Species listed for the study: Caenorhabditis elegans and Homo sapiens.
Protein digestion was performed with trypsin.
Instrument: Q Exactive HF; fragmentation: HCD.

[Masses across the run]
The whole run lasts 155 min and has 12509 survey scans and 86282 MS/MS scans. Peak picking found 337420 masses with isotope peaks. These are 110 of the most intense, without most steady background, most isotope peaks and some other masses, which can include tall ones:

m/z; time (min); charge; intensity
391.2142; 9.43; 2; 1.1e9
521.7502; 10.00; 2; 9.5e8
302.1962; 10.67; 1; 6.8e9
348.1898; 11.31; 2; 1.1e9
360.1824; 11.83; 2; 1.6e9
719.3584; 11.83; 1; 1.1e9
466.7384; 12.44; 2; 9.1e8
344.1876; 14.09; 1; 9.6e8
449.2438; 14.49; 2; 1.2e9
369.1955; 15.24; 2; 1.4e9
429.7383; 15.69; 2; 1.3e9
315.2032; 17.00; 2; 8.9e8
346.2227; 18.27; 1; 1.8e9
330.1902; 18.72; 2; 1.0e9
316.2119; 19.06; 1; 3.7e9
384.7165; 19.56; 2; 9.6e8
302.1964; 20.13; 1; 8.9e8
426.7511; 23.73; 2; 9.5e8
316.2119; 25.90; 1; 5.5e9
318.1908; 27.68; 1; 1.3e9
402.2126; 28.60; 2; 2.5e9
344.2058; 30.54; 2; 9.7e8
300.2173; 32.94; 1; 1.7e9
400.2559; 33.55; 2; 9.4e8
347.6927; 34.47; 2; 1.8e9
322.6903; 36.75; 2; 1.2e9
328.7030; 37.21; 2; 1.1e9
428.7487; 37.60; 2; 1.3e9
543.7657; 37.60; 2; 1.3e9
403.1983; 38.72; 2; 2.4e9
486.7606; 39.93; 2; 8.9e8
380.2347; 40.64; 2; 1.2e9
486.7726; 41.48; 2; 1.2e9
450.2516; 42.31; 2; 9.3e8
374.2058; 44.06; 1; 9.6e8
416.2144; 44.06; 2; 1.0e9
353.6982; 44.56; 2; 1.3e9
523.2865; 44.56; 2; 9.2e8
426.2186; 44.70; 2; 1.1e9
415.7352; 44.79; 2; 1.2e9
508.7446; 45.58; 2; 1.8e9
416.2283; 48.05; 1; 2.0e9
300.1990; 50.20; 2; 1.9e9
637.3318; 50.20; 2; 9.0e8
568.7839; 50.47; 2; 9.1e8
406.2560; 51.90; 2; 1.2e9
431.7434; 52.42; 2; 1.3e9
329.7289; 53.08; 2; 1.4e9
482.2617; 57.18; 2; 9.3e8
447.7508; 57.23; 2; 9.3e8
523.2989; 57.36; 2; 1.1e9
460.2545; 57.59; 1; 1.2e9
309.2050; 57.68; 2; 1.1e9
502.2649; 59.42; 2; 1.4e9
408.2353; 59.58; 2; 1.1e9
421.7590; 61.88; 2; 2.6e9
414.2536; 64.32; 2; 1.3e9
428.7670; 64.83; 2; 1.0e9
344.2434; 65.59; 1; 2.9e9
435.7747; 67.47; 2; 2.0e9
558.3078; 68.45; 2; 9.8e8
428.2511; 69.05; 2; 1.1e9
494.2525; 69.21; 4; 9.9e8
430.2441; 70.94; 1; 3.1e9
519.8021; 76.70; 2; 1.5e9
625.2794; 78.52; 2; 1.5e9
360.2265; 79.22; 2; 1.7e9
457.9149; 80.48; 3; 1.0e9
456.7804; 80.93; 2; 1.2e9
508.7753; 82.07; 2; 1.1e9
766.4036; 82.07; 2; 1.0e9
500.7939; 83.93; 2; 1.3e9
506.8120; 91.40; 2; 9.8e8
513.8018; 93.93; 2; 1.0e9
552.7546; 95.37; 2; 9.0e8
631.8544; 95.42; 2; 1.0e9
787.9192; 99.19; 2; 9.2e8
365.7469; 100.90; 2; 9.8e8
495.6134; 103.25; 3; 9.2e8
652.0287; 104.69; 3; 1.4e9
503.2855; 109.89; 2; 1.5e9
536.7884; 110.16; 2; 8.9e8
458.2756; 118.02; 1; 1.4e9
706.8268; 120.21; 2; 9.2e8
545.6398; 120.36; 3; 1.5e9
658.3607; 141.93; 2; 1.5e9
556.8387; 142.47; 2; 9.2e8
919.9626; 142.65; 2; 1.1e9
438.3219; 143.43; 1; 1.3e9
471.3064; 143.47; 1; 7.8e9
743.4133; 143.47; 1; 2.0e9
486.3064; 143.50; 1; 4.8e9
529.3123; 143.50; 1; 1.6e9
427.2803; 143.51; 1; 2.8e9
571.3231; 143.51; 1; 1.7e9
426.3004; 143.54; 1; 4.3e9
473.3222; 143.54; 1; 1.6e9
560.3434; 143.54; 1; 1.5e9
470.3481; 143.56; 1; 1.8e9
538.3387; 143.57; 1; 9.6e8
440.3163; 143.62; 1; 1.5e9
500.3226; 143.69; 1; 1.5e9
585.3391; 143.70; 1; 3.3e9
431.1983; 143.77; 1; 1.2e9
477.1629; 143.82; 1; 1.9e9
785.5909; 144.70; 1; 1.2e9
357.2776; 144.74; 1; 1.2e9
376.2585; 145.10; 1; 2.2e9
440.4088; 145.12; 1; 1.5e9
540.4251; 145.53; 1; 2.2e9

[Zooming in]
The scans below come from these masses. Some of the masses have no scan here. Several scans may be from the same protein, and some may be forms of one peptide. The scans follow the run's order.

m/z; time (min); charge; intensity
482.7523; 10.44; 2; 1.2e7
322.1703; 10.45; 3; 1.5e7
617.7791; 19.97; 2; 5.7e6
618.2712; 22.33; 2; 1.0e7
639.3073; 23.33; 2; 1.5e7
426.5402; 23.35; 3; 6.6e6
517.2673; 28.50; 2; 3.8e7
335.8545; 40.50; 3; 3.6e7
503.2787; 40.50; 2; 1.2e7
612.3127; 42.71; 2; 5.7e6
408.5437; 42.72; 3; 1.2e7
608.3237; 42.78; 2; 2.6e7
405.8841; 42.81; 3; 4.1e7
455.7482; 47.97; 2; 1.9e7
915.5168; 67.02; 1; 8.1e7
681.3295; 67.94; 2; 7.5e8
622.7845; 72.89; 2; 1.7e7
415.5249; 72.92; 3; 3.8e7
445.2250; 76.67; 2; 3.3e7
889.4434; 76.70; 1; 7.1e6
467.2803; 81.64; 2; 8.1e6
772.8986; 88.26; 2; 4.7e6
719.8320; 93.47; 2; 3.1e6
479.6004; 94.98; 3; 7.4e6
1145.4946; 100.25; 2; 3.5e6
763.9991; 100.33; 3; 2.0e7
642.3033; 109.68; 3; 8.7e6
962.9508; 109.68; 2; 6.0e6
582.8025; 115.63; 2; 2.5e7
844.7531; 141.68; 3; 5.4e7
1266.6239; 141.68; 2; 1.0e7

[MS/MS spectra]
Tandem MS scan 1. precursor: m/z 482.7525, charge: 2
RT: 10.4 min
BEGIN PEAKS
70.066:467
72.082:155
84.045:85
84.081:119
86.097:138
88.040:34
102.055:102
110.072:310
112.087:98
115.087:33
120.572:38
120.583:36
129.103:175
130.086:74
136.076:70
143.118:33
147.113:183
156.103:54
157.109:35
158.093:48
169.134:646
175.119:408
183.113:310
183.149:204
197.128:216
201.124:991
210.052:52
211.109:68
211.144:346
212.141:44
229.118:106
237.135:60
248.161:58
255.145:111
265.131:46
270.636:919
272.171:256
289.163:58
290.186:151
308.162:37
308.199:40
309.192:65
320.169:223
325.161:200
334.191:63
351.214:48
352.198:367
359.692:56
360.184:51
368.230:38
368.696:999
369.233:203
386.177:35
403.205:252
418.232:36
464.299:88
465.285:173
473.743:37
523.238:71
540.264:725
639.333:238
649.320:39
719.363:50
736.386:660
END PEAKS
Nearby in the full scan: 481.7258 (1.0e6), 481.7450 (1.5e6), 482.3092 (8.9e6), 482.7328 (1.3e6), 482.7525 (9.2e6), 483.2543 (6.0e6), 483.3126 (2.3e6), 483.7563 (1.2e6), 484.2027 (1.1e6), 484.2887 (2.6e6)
Leading candidate: EVPVHNNR
Estimated probability: 99%
Could also be: n/a
Annotated peaks:
175.119: y1 +R
289.163: y2 +N
403.205: y3 +N
540.264: y4 +H
270.636: y4++
639.333: y5 +V
320.169: y5++
736.386: y6 +P
368.696: y6++
418.232: y7++ +V
229.118: b2 +EV
157.109: y1-H2O
158.093: y1-NH3
386.177: y3-NH3
523.238: y4-NH3
719.363: y6-NH3
360.184: y6-NH3++
211.109: b2-H2O
308.162: b3-H2O
102.055: a1
201.124: a2
473.743: precursor-H2O++
169.134: int(VP-CO)
197.128: int(VP)
237.135: int(VH)
334.191: int(PVH)
70.066: immonium P
72.082: immonium V
84.045: immonium E-H2O
110.072: immonium H
112.087: immonium R-NH3

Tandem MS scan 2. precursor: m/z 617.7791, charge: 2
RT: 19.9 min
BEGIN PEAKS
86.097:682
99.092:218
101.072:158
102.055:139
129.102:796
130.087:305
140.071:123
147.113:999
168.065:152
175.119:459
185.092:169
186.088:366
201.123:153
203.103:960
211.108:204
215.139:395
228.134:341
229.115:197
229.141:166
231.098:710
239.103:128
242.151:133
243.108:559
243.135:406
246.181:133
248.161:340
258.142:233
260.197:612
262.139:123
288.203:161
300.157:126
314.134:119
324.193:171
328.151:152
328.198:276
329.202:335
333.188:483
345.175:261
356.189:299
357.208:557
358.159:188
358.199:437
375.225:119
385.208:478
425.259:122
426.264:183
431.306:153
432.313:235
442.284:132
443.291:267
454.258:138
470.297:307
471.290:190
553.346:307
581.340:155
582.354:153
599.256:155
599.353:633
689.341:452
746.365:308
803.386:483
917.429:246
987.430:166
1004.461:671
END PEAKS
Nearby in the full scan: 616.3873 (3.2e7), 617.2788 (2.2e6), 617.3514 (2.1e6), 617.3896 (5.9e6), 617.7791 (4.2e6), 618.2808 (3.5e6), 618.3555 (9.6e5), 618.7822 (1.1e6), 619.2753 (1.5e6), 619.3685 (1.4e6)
Leading candidate: TESNGGPC(+57.02)VGTR
Estimated probability: 99%
Could also be: n/a
Annotated peaks:
175.119: y1 +R
333.188: y3 +GT
689.341: y6 +PC(+57.02)V
345.175: y6++
746.365: y7 +G
803.386: y8 +G
917.429: y9 +N
1004.461: y10 +S
231.098: b2 +TE
987.430: y10-NH3
203.103: a2
102.055: immonium E

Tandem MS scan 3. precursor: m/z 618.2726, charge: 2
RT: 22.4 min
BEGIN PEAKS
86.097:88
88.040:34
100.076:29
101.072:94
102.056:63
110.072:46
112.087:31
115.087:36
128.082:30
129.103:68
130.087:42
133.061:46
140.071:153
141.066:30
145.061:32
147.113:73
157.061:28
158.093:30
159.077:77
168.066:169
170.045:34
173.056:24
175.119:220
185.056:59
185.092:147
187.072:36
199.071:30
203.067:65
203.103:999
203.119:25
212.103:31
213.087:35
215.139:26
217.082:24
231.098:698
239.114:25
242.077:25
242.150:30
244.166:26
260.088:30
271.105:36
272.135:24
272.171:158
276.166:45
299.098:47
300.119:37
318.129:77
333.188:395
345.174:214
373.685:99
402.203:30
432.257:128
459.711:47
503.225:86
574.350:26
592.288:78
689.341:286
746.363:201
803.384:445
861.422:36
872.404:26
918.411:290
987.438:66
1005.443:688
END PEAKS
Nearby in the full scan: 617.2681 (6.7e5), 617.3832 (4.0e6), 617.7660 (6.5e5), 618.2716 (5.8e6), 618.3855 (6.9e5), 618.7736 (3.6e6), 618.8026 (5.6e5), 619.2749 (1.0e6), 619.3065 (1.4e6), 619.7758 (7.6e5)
Against scan 2, the neutral mass is about 0.99 Da heavier. Recurring here: that scan's b2, y1, y3, y6, y6++, y7 and y8. Shifted by that mass: scan 2's y9 to 918.411, y10 to 1005.443.
Leading candidate: TESN(+0.98)GGPC(+57.02)VGTR
Estimated probability: 99%
Could also be: n/a
Annotated peaks:
175.119: y1 +R
276.166: y2 +T
333.188: y3 +G
432.257: y4 +V
592.288: y5 +C(+57.02)
689.341: y6 +P
345.174: y6++
746.363: y7 +G
373.685: y7++
803.384: y8 +G
918.411: y9 +N(+0.98)
459.711: y9++
1005.443: y10 +S
503.225: y10++
231.098: b2 +TE
318.129: b3 +S
158.093: y1-NH3
987.438: y10-H2O
213.087: b2-H2O
300.119: b3-H2O
203.103: a2
141.066: int(GT-H2O)
145.061: int(N(+0.98)G-CO)
159.077: int(GT)
173.056: int(N(+0.98)G)
185.056: int(SN(+0.98)-H2O)
199.071: int(ES-H2O)
203.067: int(SN(+0.98))
212.103: int(GGP)
217.082: int(ES)
242.077: int(SN(+0.98)G-H2O)
260.088: int(SN(+0.98)G)
102.056: immonium E
112.087: immonium R-NH3

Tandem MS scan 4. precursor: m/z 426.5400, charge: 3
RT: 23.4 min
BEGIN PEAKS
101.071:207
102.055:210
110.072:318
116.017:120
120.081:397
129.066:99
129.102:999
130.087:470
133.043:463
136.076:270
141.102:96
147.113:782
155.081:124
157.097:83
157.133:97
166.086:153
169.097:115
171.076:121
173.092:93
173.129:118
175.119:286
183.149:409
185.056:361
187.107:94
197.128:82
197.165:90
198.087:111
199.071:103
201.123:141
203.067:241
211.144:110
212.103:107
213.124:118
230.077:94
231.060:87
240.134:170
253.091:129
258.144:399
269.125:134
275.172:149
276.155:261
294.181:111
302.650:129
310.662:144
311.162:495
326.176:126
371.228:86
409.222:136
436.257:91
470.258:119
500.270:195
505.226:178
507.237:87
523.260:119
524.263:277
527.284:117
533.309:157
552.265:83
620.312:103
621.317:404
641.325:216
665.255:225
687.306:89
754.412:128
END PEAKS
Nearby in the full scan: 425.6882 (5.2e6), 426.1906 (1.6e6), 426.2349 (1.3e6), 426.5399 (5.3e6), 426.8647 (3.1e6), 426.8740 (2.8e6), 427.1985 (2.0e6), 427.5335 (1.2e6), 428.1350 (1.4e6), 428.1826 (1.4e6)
Leading candidate: KIEEIC(+57.02)NDEK
Estimated probability: 99%
Could also be: n/a
Annotated peaks:
147.113: y1 +K
276.155: y2 +E
505.226: y4 +ND
665.255: y5 +C(+57.02)
371.228: b3 +KIE
500.270: b4 +E
129.102: y1-H2O
130.087: y1-NH3
258.144: y2-H2O
102.055: immonium E
133.043: immonium C(cam)

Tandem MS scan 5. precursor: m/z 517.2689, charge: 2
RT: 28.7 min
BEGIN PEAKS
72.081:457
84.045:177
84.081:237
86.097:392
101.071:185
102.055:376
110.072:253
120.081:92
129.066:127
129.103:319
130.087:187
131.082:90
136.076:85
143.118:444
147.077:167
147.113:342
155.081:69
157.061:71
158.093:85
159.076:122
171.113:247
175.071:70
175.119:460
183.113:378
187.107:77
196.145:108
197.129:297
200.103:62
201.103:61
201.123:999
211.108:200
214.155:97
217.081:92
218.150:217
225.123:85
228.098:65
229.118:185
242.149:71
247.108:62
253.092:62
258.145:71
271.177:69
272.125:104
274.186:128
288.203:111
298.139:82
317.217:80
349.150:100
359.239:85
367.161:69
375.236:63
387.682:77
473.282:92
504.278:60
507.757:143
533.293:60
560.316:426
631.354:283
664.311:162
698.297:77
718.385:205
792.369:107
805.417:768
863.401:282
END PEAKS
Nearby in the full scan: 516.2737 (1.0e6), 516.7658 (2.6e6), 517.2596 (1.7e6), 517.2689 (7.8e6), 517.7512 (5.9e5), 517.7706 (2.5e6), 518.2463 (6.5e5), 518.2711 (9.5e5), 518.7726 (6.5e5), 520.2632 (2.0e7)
Leading candidate: EVSSASNALR
Estimated probability: 99%
Could also be: n/a
Annotated peaks:
175.119: y1 +R
288.203: y2 +L
359.239: y3 +A
473.282: y4 +N
560.316: y5 +S
631.354: y6 +A
718.385: y7 +S
805.417: y8 +S
229.118: b2 +EV
158.093: y1-NH3
271.177: y2-NH3
211.108: b2-H2O
298.139: b3-H2O
102.055: a1
201.123: a2
131.082: int(SA-CO)
147.077: int(SS-CO)
157.061: int(SS-H2O)
159.076: int(SA)
175.071: int(SS)
187.107: int(VS)
72.081: immonium V
84.045: immonium E-H2O
86.097: immonium L/I

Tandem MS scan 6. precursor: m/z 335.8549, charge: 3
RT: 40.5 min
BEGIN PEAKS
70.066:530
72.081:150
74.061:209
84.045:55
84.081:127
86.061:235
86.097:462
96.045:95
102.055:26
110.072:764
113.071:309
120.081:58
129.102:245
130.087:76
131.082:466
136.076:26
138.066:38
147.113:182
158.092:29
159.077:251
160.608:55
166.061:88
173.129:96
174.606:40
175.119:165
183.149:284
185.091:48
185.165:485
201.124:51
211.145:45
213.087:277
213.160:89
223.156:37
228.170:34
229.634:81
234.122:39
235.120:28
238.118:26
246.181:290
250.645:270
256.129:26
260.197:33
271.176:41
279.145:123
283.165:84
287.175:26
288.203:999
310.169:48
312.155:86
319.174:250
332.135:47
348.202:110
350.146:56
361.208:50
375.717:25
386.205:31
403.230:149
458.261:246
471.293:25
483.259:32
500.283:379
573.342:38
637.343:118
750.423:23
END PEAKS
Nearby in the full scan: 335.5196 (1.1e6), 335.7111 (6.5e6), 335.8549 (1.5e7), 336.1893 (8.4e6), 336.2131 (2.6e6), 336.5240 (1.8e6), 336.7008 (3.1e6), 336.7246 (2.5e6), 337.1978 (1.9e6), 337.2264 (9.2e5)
Leading candidate: GTPIHPDIR
Estimated probability: 99%
Could also be: n/a
Annotated peaks:
175.119: y1 +R
288.203: y2 +I
403.230: y3 +D
500.283: y4 +P
250.645: y4++
637.343: y5 +H
319.174: y5++
750.423: y6 +I
375.717: y6++
283.165: y7+++ +P
159.077: b2 +GT
256.129: b3 +P
158.092: y1-NH3
271.176: y2-NH3
386.205: y3-NH3
483.259: y4-NH3
310.169: y5-H2O++
238.118: b3-H2O
131.082: a2
183.149: int(PI-CO)
185.091: int(PD-CO)
211.145: int(PI)
213.087: int(PD)
235.120: int(HP)
348.202: int(PIH)
350.146: int(HPD)
70.066: immonium P
74.061: immonium T
86.097: immonium L/I
110.072: immonium H

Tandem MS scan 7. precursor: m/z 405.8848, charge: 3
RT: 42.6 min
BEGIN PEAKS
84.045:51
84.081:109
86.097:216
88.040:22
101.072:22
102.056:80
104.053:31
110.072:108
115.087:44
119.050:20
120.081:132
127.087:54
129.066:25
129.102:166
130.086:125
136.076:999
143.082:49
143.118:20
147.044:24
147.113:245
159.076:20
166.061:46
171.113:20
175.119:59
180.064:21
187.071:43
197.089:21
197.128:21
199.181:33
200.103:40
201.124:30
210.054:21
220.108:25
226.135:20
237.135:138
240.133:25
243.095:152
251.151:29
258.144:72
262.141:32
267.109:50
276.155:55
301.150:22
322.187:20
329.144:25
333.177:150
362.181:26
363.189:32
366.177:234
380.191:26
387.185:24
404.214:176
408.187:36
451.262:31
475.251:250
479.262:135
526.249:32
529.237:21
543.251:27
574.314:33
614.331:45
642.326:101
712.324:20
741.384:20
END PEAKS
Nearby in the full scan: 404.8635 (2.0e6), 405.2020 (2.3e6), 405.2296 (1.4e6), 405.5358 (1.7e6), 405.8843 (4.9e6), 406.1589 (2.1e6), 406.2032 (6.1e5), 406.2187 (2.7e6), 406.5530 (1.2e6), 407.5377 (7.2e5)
Leading candidate: VHELYVAAGEK
Estimated probability: 99%
Could also be: n/a
Annotated peaks:
147.113: y1 +K
276.155: y2 +E
333.177: y3 +G
404.214: y4 +A
475.251: y5 +A
574.314: y6 +V
237.135: b2 +VH
366.177: b3 +E
479.262: b4 +L
240.133: b4++
642.326: b5 +Y
129.102: y1-H2O
130.086: y1-NH3
258.144: y2-H2O
387.185: y4-NH3
614.331: a5
101.072: int(AG-CO)
115.087: int(AA-CO)
129.066: int(AG)
143.082: int(AA)
143.118: int(VA-CO)
159.076: int(GE-CO)
171.113: int(VA)
187.071: int(GE)
200.103: int(AAG)
267.109: int(HE)
329.144: int(AAGE)
362.181: int(HEL-H2O)
380.191: int(HEL)
84.045: immonium E-H2O
84.081: immonium K-NH3
86.097: immonium L/I
102.056: immonium E
110.072: immonium H
136.076: immonium Y

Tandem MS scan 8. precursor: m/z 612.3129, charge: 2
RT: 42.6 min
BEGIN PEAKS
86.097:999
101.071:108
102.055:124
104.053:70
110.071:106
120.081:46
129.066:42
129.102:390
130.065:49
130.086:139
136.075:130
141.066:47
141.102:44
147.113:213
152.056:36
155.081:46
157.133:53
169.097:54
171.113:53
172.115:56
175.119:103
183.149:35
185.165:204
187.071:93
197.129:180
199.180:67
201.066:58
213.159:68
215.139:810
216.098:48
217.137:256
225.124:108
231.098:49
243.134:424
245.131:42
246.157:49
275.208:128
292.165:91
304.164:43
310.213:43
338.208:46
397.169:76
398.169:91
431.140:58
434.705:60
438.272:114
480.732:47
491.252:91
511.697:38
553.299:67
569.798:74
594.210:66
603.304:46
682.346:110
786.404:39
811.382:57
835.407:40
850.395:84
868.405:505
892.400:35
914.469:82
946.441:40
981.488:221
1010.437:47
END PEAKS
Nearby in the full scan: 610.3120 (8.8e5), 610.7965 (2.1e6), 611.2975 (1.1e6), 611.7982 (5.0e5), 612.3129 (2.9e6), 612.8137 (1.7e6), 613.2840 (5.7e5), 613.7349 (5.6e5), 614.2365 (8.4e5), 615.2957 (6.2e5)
Leading candidate: ELIGEEDYKK
Estimated probability: 99%
Could also be: n/a
Annotated peaks:
147.113: y1 +K
275.208: y2 +K
438.272: y3 +Y
553.299: y4 +D
682.346: y5 +E
811.382: y6 +E
868.405: y7 +G
434.705: y7++
981.488: y8 +I
491.252: y8++
243.134: b2 +EL
129.102: y1-H2O
130.086: y1-NH3
850.395: y7-H2O
225.124: b2-H2O
338.208: b3-H2O
102.055: a1
215.139: a2
603.304: precursor-H2O++
171.113: int(IG)
187.071: int(GE)
292.165: int(YK)
431.140: int(GEED)
86.097: immonium L/I
136.075: immonium Y

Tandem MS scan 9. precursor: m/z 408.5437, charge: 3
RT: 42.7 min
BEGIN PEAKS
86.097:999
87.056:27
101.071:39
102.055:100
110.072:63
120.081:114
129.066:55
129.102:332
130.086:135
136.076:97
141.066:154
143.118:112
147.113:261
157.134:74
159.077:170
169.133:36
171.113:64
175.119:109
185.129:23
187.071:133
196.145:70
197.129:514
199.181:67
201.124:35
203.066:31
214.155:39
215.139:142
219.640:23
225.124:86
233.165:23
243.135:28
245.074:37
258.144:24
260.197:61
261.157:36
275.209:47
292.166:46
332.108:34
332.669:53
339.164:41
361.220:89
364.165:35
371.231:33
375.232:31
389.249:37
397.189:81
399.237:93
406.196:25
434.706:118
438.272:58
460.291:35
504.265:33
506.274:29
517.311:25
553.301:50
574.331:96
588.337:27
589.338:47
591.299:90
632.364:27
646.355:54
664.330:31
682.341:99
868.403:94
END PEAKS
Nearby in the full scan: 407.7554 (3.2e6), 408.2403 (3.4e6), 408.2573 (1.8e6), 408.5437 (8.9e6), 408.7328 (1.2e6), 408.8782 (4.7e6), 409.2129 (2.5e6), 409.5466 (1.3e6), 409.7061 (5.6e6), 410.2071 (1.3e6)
The same neutral mass as scan 8, in a different charge state and at about the same time. Shared peaks include that scan's b2, y1, y2, y3, y4, y5, y7 and y7++.
Leading candidate: ELIGEEDYKK
Estimated probability: 99%
Could also be: n/a
Annotated peaks:
147.113: y1 +K
275.209: y2 +K
438.272: y3 +Y
219.640: y3++
553.301: y4 +D
682.341: y5 +E
406.196: y6++ +E
868.403: y7 +G
434.706: y7++
243.135: b2 +EL
129.102: y1-H2O
130.086: y1-NH3
664.330: y5-H2O
332.669: y5-H2O++
397.189: y6-H2O++
225.124: b2-H2O
102.055: a1
215.139: a2
143.118: int(IG-CO)
159.077: int(GE-CO)
171.113: int(IG)
187.071: int(GE)
292.166: int(YK)
86.097: immonium L/I
136.076: immonium Y

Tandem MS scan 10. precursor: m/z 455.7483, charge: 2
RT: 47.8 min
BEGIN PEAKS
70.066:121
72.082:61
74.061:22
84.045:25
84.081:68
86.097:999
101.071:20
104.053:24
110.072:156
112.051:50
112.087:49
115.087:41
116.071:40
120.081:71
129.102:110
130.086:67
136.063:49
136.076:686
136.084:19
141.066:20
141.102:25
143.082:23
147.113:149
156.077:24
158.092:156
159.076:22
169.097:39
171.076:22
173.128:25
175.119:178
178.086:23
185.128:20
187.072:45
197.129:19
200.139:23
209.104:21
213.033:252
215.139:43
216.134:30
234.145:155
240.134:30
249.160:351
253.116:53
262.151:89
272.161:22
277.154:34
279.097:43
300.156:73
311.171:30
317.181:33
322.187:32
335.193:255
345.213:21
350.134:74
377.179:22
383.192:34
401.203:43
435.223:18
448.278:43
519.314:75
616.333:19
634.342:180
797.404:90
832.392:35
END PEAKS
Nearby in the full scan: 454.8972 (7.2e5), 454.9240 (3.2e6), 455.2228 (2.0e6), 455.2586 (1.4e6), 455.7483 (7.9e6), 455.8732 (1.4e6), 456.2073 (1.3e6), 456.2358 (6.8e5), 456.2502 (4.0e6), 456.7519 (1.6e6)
Leading candidate: LYDAITSK
Estimated probability: 99%
Could also be: n/a
Annotated peaks:
147.113: y1 +K
234.145: y2 +S
335.193: y3 +T
448.278: y4 +I
519.314: y5 +A
634.342: y6 +D
797.404: y7 +Y
277.154: b2 +LY
129.102: y1-H2O
130.086: y1-NH3
216.134: y2-H2O
317.181: y3-H2O
616.333: y6-H2O
249.160: a2
159.076: int(DA-CO)
185.128: int(AI)
187.072: int(DA)
197.129: int(IT-H2O)
215.139: int(IT)
279.097: int(YD)
300.156: int(DAI)
350.134: int(YDA)
401.203: int(DAIT)
74.061: immonium T
84.081: immonium K-NH3
86.097: immonium L/I
136.076: immonium Y

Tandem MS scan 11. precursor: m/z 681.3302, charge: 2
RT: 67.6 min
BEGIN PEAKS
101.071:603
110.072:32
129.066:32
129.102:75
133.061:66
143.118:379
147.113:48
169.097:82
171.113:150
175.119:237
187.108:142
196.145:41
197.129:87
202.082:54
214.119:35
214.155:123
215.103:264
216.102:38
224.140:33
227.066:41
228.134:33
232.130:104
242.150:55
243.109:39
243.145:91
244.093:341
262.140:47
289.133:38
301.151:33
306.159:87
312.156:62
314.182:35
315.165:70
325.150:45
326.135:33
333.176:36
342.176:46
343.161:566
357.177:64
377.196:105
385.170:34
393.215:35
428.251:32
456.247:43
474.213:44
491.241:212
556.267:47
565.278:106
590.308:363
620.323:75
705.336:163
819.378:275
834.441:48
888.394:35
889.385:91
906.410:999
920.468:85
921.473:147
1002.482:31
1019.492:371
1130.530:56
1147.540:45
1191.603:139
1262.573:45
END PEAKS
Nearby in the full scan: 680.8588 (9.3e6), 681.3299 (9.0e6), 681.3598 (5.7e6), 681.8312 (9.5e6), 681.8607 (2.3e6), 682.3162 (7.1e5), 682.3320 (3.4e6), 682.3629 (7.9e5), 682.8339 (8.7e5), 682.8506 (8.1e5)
Leading candidate: unassigned

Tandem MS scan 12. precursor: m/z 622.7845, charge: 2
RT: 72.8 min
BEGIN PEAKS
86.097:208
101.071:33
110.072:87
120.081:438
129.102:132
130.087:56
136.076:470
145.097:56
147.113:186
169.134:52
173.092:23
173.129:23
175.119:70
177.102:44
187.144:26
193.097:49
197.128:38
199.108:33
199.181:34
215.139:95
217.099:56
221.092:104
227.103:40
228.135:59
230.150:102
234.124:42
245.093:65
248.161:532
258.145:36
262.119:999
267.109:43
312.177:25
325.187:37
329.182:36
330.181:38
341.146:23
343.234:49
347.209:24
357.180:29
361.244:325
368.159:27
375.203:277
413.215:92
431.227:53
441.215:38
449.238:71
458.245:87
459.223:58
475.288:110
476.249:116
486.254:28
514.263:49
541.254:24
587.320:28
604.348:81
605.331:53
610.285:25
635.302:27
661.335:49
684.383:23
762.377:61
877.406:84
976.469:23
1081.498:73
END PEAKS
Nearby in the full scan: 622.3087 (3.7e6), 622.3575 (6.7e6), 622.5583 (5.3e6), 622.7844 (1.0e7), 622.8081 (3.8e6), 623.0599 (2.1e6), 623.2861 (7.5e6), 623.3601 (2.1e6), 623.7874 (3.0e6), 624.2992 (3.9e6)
Leading candidate: YGFDTFTHEK
Estimated probability: 99%
Could also be: n/a
Annotated peaks:
147.113: y1 +K
413.215: y3 +HE
514.263: y4 +T
661.335: y5 +F
762.377: y6 +T
877.406: y7 +D
1081.498: y9 +GF
541.254: y9++
221.092: b2 +YG
368.159: b3 +F
129.102: y1-H2O
130.087: y1-NH3
258.145: y2-H2O
193.097: a2
110.072: immonium H
120.081: immonium F
136.076: immonium Y

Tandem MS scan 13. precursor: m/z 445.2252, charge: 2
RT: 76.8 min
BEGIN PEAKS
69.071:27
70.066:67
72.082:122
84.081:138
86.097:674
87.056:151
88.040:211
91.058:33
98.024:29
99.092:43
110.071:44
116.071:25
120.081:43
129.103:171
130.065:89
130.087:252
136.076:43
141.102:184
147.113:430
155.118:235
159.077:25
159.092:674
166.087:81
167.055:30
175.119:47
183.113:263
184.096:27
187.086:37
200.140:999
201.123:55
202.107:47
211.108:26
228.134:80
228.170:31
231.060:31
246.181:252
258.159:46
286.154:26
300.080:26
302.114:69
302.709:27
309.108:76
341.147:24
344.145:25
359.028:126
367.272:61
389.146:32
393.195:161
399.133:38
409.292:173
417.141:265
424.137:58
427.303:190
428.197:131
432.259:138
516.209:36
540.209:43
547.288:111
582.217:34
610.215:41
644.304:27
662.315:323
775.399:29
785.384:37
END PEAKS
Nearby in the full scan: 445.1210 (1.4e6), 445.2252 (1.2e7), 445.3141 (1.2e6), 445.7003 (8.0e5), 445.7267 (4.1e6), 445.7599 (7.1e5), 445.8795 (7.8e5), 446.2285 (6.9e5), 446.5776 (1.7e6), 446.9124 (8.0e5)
Leading candidate: NIDDWVK
Estimated probability: 99%
Could also be: n/a
Annotated peaks:
147.113: y1 +K
246.181: y2 +V
432.259: y3 +W
547.288: y4 +D
662.315: y5 +D
775.399: y6 +I
228.134: b2 +NI
129.103: y1-H2O
130.087: y1-NH3
228.170: y2-H2O
644.304: y5-H2O
211.108: b2-NH3
87.056: a1
200.140: a2
231.060: int(DD)
258.159: int(WV-CO)
286.154: int(WV)
302.114: int(DW)
344.145: int(IDD)
417.141: int(DDW)
516.209: int(DDWV)
72.082: immonium V
84.081: immonium K-NH3
86.097: immonium L/I
88.040: immonium D
159.092: immonium W

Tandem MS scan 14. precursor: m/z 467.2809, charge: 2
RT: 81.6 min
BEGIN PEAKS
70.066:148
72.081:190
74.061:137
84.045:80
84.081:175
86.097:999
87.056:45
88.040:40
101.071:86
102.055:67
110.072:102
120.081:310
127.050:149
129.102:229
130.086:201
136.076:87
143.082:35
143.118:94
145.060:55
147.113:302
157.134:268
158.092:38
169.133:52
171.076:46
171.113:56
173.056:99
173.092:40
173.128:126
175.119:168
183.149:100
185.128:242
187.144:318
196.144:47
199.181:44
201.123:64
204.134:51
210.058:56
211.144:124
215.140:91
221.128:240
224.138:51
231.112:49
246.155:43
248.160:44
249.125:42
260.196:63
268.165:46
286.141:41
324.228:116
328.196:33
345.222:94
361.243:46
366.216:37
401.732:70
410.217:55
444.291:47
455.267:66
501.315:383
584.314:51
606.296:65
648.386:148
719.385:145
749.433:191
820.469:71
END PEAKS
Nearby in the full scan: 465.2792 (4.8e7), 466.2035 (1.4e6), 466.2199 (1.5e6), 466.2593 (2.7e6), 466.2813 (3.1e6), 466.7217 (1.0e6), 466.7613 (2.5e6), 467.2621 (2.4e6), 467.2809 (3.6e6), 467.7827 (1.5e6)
Leading candidate: LATFGVVAR
Estimated probability: 99%
Could also be: n/a
Annotated peaks:
175.119: y1 +R
246.155: y2 +A
345.222: y3 +V
444.291: y4 +V
501.315: y5 +G
648.386: y6 +F
749.433: y7 +T
820.469: y8 +A
185.128: b2 +LA
158.092: y1-NH3
328.196: y3-NH3
366.216: y7-H2O++
401.732: y8-H2O++
268.165: b3-H2O
157.134: a2
143.118: int(VA-CO)
171.113: int(VA)
173.092: int(AT)
221.128: int(TF-CO)
231.112: int(TF-H2O)
249.125: int(TF)
72.081: immonium V
74.061: immonium T
86.097: immonium L/I
120.081: immonium F

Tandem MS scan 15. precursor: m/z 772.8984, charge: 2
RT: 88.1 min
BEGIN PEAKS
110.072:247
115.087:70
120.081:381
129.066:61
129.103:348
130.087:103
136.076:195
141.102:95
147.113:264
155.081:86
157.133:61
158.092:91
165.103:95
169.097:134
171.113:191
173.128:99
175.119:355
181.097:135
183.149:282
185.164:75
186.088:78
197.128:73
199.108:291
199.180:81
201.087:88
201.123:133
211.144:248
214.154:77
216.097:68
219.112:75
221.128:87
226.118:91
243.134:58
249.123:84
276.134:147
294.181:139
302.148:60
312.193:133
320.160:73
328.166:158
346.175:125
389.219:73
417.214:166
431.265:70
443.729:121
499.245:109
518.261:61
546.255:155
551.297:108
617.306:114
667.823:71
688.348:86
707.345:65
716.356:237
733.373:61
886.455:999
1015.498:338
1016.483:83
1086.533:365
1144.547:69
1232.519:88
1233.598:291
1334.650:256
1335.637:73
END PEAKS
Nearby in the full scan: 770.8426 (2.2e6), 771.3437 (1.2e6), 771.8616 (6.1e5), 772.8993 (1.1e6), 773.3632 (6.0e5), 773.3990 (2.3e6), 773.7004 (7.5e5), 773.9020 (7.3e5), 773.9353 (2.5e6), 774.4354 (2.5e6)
Leading candidate: LPTFAEPTHYNVR
Estimated probability: 99%
Could also be: n/a
Annotated peaks:
175.119: y1 +R
551.297: y4 +YNV
688.348: y5 +H
886.455: y7 +PT
443.729: y7++
1015.498: y8 +E
1086.533: y9 +A
1233.598: y10 +F
617.306: y10++
1334.650: y11 +T
667.823: y11++
716.356: y12++ +P
211.144: b2 +LP
312.193: b3 +T
158.092: y1-NH3
499.245: y8-H2O++
707.345: y12-H2O++
294.181: b3-H2O
183.149: a2
171.113: int(PT-CO)
181.097: int(PT-H2O)
199.108: int(PT)
201.087: int(AE)
219.112: int(FA)
221.128: int(TF-CO)
249.123: int(TF)
302.148: int(TFA-H2O)
320.160: int(TFA)
328.166: int(PTF-H2O)
346.175: int(PTF)
417.214: int(PTFA)
546.255: int(PTFAE)
110.072: immonium H
120.081: immonium F
136.076: immonium Y

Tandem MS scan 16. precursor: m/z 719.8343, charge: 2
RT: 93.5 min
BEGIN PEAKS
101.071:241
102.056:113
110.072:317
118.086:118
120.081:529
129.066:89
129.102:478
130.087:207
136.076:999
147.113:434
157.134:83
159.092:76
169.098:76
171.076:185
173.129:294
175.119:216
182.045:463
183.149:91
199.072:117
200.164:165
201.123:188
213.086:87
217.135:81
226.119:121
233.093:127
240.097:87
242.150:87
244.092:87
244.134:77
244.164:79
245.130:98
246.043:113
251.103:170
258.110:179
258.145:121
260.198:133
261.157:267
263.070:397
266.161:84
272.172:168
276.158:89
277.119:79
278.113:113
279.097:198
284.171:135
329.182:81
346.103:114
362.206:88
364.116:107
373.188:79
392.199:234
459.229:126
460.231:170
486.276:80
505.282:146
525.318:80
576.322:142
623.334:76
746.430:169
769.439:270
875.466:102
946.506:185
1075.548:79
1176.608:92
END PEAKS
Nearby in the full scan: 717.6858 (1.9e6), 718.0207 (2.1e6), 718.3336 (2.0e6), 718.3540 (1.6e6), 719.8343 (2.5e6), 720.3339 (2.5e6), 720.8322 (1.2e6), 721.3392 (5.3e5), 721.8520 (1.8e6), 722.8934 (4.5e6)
Leading candidate: DM(+15.99)TEAEGLALMNK
Estimated probability: 99%
Could also be: n/a
Annotated peaks:
147.113: y1 +K
261.157: y2 +N
392.199: y3 +M
505.282: y4 +L
576.322: y5 +A
746.430: y7 +GL
875.466: y8 +E
946.506: y9 +A
1075.548: y10 +E
1176.608: y11 +T
263.070: b2 +DM(+15.99)
364.116: b3 +T
129.102: y1-H2O
130.087: y1-NH3
244.134: y2-NH3
199.072: b2-CH4SO
346.103: b3-H2O
240.097: int(AEG-H2O)
242.150: int(GLA)
258.110: int(AEG)
102.056: immonium E

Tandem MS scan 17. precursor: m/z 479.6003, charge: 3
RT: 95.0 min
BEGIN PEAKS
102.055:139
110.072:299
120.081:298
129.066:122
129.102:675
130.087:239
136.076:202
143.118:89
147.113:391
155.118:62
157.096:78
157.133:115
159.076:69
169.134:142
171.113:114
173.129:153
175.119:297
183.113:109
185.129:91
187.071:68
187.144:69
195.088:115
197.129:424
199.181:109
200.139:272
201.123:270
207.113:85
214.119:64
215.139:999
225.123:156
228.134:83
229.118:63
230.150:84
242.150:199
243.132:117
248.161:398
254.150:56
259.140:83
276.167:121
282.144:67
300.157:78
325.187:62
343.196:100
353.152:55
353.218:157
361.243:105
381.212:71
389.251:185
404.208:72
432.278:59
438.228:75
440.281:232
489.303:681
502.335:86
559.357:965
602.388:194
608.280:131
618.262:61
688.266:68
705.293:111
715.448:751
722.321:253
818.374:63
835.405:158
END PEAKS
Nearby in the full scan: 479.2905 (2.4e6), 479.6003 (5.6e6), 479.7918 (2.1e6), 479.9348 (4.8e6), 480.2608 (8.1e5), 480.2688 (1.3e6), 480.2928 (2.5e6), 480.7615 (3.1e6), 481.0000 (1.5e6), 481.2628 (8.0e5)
Leading candidate: NLGHGENLIGALTK
Estimated probability: 99%
Could also be: n/a
Annotated peaks:
147.113: y1 +K
248.161: y2 +T
361.243: y3 +L
432.278: y4 +A
489.303: y5 +G
602.388: y6 +I
228.134: b2 +NL
608.280: b6
722.321: b7 +N
835.405: b8 +L
129.102: y1-H2O
130.087: y1-NH3
230.150: y2-H2O
404.208: b4-H2O
705.293: b7-NH3
353.152: b7-NH3++
818.374: b8-NH3
200.139: a2
242.150: int(IGA)
343.196: int(GALT)
102.055: immonium E
110.072: immonium H

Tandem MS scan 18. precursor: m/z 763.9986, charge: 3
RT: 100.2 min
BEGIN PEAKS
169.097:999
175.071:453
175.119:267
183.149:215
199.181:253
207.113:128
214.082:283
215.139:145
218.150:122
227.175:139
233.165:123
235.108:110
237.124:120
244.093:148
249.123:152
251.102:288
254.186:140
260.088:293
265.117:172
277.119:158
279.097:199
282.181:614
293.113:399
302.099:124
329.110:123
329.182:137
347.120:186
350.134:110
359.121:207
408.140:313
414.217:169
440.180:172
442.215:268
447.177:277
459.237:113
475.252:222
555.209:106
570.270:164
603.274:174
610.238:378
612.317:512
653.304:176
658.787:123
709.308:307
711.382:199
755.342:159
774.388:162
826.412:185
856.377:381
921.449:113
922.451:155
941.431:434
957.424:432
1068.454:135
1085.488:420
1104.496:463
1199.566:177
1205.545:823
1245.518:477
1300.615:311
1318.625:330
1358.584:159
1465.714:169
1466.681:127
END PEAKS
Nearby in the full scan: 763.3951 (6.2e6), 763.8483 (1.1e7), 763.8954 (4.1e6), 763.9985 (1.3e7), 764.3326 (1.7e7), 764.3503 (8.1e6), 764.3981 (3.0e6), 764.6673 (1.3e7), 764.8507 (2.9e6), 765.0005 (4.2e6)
Leading candidate: SSGDADYEFLTYDDVHEQAK
Estimated probability: 99%
Could also be: n/a
Annotated peaks:
218.150: y2 +AK
475.252: y4 +EQ
612.317: y5 +H
711.382: y6 +V
826.412: y7 +D
941.431: y8 +D
1104.496: y9 +Y
1205.545: y10 +T
603.274: y10++
1318.625: y11 +L
1465.714: y12 +F
175.071: b2 +SS
347.120: b4 +GD
329.182: y3-NH3
1300.615: y11-H2O
214.082: b3-H2O
329.110: b4-H2O
244.093: int(GDA)
260.088: int(SGD)
302.099: int(DAD)
350.134: int(ADY)
359.121: int(GDAD)
408.140: int(DYE)
440.180: int(YEF)
555.209: int(DYEF)

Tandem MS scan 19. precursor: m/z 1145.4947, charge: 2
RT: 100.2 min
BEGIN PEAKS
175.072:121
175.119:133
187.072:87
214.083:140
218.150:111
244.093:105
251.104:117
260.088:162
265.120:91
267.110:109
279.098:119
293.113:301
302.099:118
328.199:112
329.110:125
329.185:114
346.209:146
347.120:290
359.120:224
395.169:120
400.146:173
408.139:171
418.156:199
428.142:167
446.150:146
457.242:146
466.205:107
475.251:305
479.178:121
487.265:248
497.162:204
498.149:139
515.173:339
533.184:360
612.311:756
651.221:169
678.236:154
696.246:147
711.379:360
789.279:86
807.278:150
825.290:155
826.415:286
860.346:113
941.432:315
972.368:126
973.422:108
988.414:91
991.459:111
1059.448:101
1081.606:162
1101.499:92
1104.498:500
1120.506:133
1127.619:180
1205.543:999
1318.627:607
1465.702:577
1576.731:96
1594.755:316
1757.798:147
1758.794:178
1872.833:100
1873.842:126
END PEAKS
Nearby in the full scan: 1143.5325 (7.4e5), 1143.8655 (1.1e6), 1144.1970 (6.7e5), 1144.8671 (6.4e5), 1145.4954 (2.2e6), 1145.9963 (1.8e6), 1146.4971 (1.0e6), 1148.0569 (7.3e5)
The same neutral mass as scan 18, in a different charge state and at about the same time. Recurring here: scan 18's y5, y6, y7, y8, y9, y10, y11 and y12.
Leading candidate: SSGDADYEFLTYDDVHEQAK
Estimated probability: 99%
Could also be: n/a
Annotated peaks:
218.150: y2 +AK
346.209: y3 +Q
475.251: y4 +E
612.311: y5 +H
711.379: y6 +V
826.415: y7 +D
941.432: y8 +D
1104.498: y9 +Y
1205.543: y10 +T
1318.627: y11 +L
1465.702: y12 +F
1594.755: y13 +E
1757.798: y14 +Y
1872.833: y15 +D
175.072: b2 +SS
347.120: b4 +GD
418.156: b5 +A
533.184: b6 +D
696.246: b7 +Y
825.290: b8 +E
972.368: b9 +F
328.199: y3-H2O
329.185: y3-NH3
457.242: y4-H2O
1576.731: y13-H2O
214.083: b3-H2O
329.110: b4-H2O
400.146: b5-H2O
515.173: b6-H2O
678.236: b7-H2O
807.278: b8-H2O
187.072: int(DA)
244.093: int(GDA)
251.104: int(DY-CO)
260.088: int(SGD)
265.120: int(TY)
267.110: int(HE)
279.098: int(DY)
293.113: int(YE)
302.099: int(DAD)
359.120: int(GDAD)
395.169: int(HEQ)
408.139: int(DYE)
466.205: int(HEQA)
479.178: int(ADYE)
1758.794: y14 M+1
1873.842: y15 M+1

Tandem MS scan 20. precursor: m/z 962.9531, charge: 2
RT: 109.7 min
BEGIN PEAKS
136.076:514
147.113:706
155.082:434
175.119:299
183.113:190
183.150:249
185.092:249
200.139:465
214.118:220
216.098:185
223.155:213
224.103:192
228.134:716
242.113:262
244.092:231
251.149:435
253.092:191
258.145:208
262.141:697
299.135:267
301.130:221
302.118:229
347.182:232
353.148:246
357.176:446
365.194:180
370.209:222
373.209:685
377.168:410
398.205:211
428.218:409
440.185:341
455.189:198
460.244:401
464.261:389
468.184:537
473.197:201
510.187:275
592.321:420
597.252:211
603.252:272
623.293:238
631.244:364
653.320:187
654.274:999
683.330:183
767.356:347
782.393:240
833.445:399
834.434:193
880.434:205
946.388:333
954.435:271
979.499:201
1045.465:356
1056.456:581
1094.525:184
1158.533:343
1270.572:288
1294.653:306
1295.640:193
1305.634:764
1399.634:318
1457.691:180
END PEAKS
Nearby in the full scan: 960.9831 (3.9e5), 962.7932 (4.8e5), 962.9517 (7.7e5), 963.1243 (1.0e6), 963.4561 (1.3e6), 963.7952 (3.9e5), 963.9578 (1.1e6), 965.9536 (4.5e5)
Leading candidate: SQDHYTVDVLIGGYDDK
Estimated probability: 99%
Could also be: n/a
Annotated peaks:
147.113: y1 +K
262.141: y2 +D
377.168: y3 +D
597.252: y5 +GY
654.274: y6 +G
767.356: y7 +I
880.434: y8 +L
979.499: y9 +V
1094.525: y10 +D
1294.653: y12 +TV
216.098: b2 +SQ
468.184: b4 +DH
631.244: b5 +Y
946.388: b8 +TVD
1045.465: b9 +V
1158.533: b10 +L
440.185: a4
603.252: a5
954.435: precursor-NH3++
228.134: int(IGG)
136.076: immonium Y

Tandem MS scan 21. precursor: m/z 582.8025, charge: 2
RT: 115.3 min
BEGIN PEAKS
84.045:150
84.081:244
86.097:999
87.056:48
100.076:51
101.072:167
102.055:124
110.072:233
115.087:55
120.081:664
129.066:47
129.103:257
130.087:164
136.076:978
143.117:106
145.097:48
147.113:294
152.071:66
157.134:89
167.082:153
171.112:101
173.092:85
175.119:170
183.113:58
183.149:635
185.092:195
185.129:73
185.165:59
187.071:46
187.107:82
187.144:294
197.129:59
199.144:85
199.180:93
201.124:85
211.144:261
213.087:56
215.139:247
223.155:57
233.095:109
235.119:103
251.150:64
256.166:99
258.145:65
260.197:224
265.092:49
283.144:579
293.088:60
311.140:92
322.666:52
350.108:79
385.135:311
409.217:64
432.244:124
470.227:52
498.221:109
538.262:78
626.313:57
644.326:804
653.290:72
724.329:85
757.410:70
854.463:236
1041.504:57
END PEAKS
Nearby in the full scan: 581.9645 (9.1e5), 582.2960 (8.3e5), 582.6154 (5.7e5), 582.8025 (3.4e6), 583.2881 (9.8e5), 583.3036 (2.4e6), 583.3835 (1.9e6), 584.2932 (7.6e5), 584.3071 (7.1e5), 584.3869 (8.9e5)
Leading candidate: YFPLPDGDLK
Estimated probability: 99%
Could also be: n/a
Annotated peaks:
147.113: y1 +K
260.197: y2 +L
432.244: y4 +GD
644.326: y6 +PD
322.666: y6++
757.410: y7 +L
854.463: y8 +P
311.140: b2 +YF
129.103: y1-H2O
130.087: y1-NH3
626.313: y6-H2O
283.144: a2
183.149: int(PL-CO)
185.092: int(PD-CO)
211.144: int(PL)
213.087: int(PD)
385.135: int(PDGD)
498.221: int(PDGDL)
84.081: immonium K-NH3
86.097: immonium L/I
120.081: immonium F
136.076: immonium Y

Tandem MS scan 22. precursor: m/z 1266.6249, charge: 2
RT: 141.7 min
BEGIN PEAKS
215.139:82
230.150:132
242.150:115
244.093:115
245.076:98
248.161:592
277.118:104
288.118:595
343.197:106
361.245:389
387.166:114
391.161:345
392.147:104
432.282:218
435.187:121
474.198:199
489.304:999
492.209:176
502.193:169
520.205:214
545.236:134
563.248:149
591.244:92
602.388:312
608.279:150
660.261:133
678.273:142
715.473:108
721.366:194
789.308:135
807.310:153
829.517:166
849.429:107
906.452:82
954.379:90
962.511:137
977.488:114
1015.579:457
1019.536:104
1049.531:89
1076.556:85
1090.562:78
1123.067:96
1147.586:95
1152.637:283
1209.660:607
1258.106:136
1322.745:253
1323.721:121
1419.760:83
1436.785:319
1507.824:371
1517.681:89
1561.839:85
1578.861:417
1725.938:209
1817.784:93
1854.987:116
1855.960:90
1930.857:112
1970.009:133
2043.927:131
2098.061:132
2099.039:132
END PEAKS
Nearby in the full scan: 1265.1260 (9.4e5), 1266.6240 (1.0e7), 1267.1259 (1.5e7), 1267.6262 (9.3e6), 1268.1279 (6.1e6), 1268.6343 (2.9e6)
Compared with scan 17, the neutral mass is about 1095.46 Da heavier. Recurring here: scan 17's y2, y3, y4, y5 and y6. Shifted by that mass: that scan's b7 to 1817.784 (b18 here), b8 to 1930.857 (b19 here).
Leading candidate: SAEFGADEFAANLGHGENLIGALTK
Estimated probability: 99%
Could also be: n/a
Annotated peaks:
248.161: y2 +TK
361.245: y3 +L
432.282: y4 +A
489.304: y5 +G
602.388: y6 +I
715.473: y7 +L
829.517: y8 +N
1015.579: y10 +GE
1152.637: y11 +H
1209.660: y12 +G
1322.745: y13 +L
1436.785: y14 +N
1507.824: y15 +A
1578.861: y16 +A
1725.938: y17 +F
1854.987: y18 +E
1970.009: y19 +D
2098.061: y21 +GA
1049.531: y21++
1123.067: y22++ +F
288.118: b3 +SAE
435.187: b4 +F
492.209: b5 +G
563.248: b6 +A
678.273: b7 +D
807.310: b8 +E
954.379: b9 +F
1817.784: b18
1930.857: b19 +L
2043.927: b20 +I
230.150: y2-H2O
1419.760: y14-NH3
1561.839: y16-NH3
474.198: b5-H2O
545.236: b6-H2O
660.261: b7-H2O
789.308: b8-H2O
1258.106: precursor-NH3++
215.139: int(LT)
242.150: int(IGA)
244.093: int(EN)
245.076: int(DE)
277.118: int(EF)
343.197: int(GALT)
391.161: int(FGAD)
392.147: int(DEF)

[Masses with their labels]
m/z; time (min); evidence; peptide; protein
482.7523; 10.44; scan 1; EVPVHNNR; Y45G12B.2
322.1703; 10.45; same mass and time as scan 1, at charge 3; EVPVHNNR; Y45G12B.2
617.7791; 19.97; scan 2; TESNGGPC(+57.02)VGTR; acs-5
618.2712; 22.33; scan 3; TESN(+0.98)GGPC(+57.02)VGTR; acs-5
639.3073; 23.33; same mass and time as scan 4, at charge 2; KIEEIC(+57.02)NDEK; acs-5
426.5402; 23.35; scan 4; KIEEIC(+57.02)NDEK; acs-5
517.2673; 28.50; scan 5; EVSSASNALR; rnp-3
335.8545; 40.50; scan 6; GTPIHPDIR; pam-1
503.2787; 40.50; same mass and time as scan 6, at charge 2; GTPIHPDIR; pam-1
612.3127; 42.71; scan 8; ELIGEEDYKK; fce-1
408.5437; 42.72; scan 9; ELIGEEDYKK; fce-1
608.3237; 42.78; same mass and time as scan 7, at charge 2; VHELYVAAGEK; fce-1
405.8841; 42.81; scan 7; VHELYVAAGEK; fce-1
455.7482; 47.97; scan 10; LYDAITSK; acs-5
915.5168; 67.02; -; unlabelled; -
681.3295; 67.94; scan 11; unlabelled; -
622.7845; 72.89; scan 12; YGFDTFTHEK; alh-4
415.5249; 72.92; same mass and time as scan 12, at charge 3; YGFDTFTHEK; alh-4
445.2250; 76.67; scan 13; NIDDWVK; alh-4
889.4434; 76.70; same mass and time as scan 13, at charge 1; NIDDWVK; alh-4
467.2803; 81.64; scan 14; LATFGVVAR; pam-1
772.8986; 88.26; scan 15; LPTFAEPTHYNVR; pam-1
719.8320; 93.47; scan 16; DM(+15.99)TEAEGLALMNK; pbs-4
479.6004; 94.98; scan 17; NLGHGENLIGALTK; fce-1
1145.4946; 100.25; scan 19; SSGDADYEFLTYDDVHEQAK; acs-5
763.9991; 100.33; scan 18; SSGDADYEFLTYDDVHEQAK; acs-5
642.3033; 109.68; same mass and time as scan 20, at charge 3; SQDHYTVDVLIGGYDDK; pbs-4
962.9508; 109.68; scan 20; SQDHYTVDVLIGGYDDK; pbs-4
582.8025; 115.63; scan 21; YFPLPDGDLK; fce-1
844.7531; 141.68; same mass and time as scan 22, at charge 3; SAEFGADEFAANLGHGENLIGALTK; fce-1
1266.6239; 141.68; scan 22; SAEFGADEFAANLGHGENLIGALTK; fce-1

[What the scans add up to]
- Scans 2, 3, 4, 10, 18 and 19: 4 peptides of Long-chain-fatty-acid--CoA ligase (acs-5, Q9XWD1). These scans cover residues 84-115, 358-365 and 608-617 of its 687 residues.
- Scans 6, 14 and 15: 3 peptides of Puromycin-sensitive aminopeptidase (pam-1, Q4TT88). These scans cover residues 80-92 and 762-779 of its 948 residues.
- Scans 7, 8, 9, 17, 21 and 22: 5 peptides of CAAX prenyl protease 1 homolog (fce-1, Q9XVE5). These scans cover residues 44-53, 202-211, 268-278 and 378-402 of its 442 residues.
- Scans 12 and 13: 2 peptides of Aldehyde dehydrogenase (alh-4, A0A486WWU7). These scans cover residues 76-82 and 417-426 of its 495 residues.
- Scans 16 and 20: 2 peptides of Proteasome subunit beta type-2 (pbs-4, P91477). These scans cover residues 95-111 and 153-165 of its 199 residues.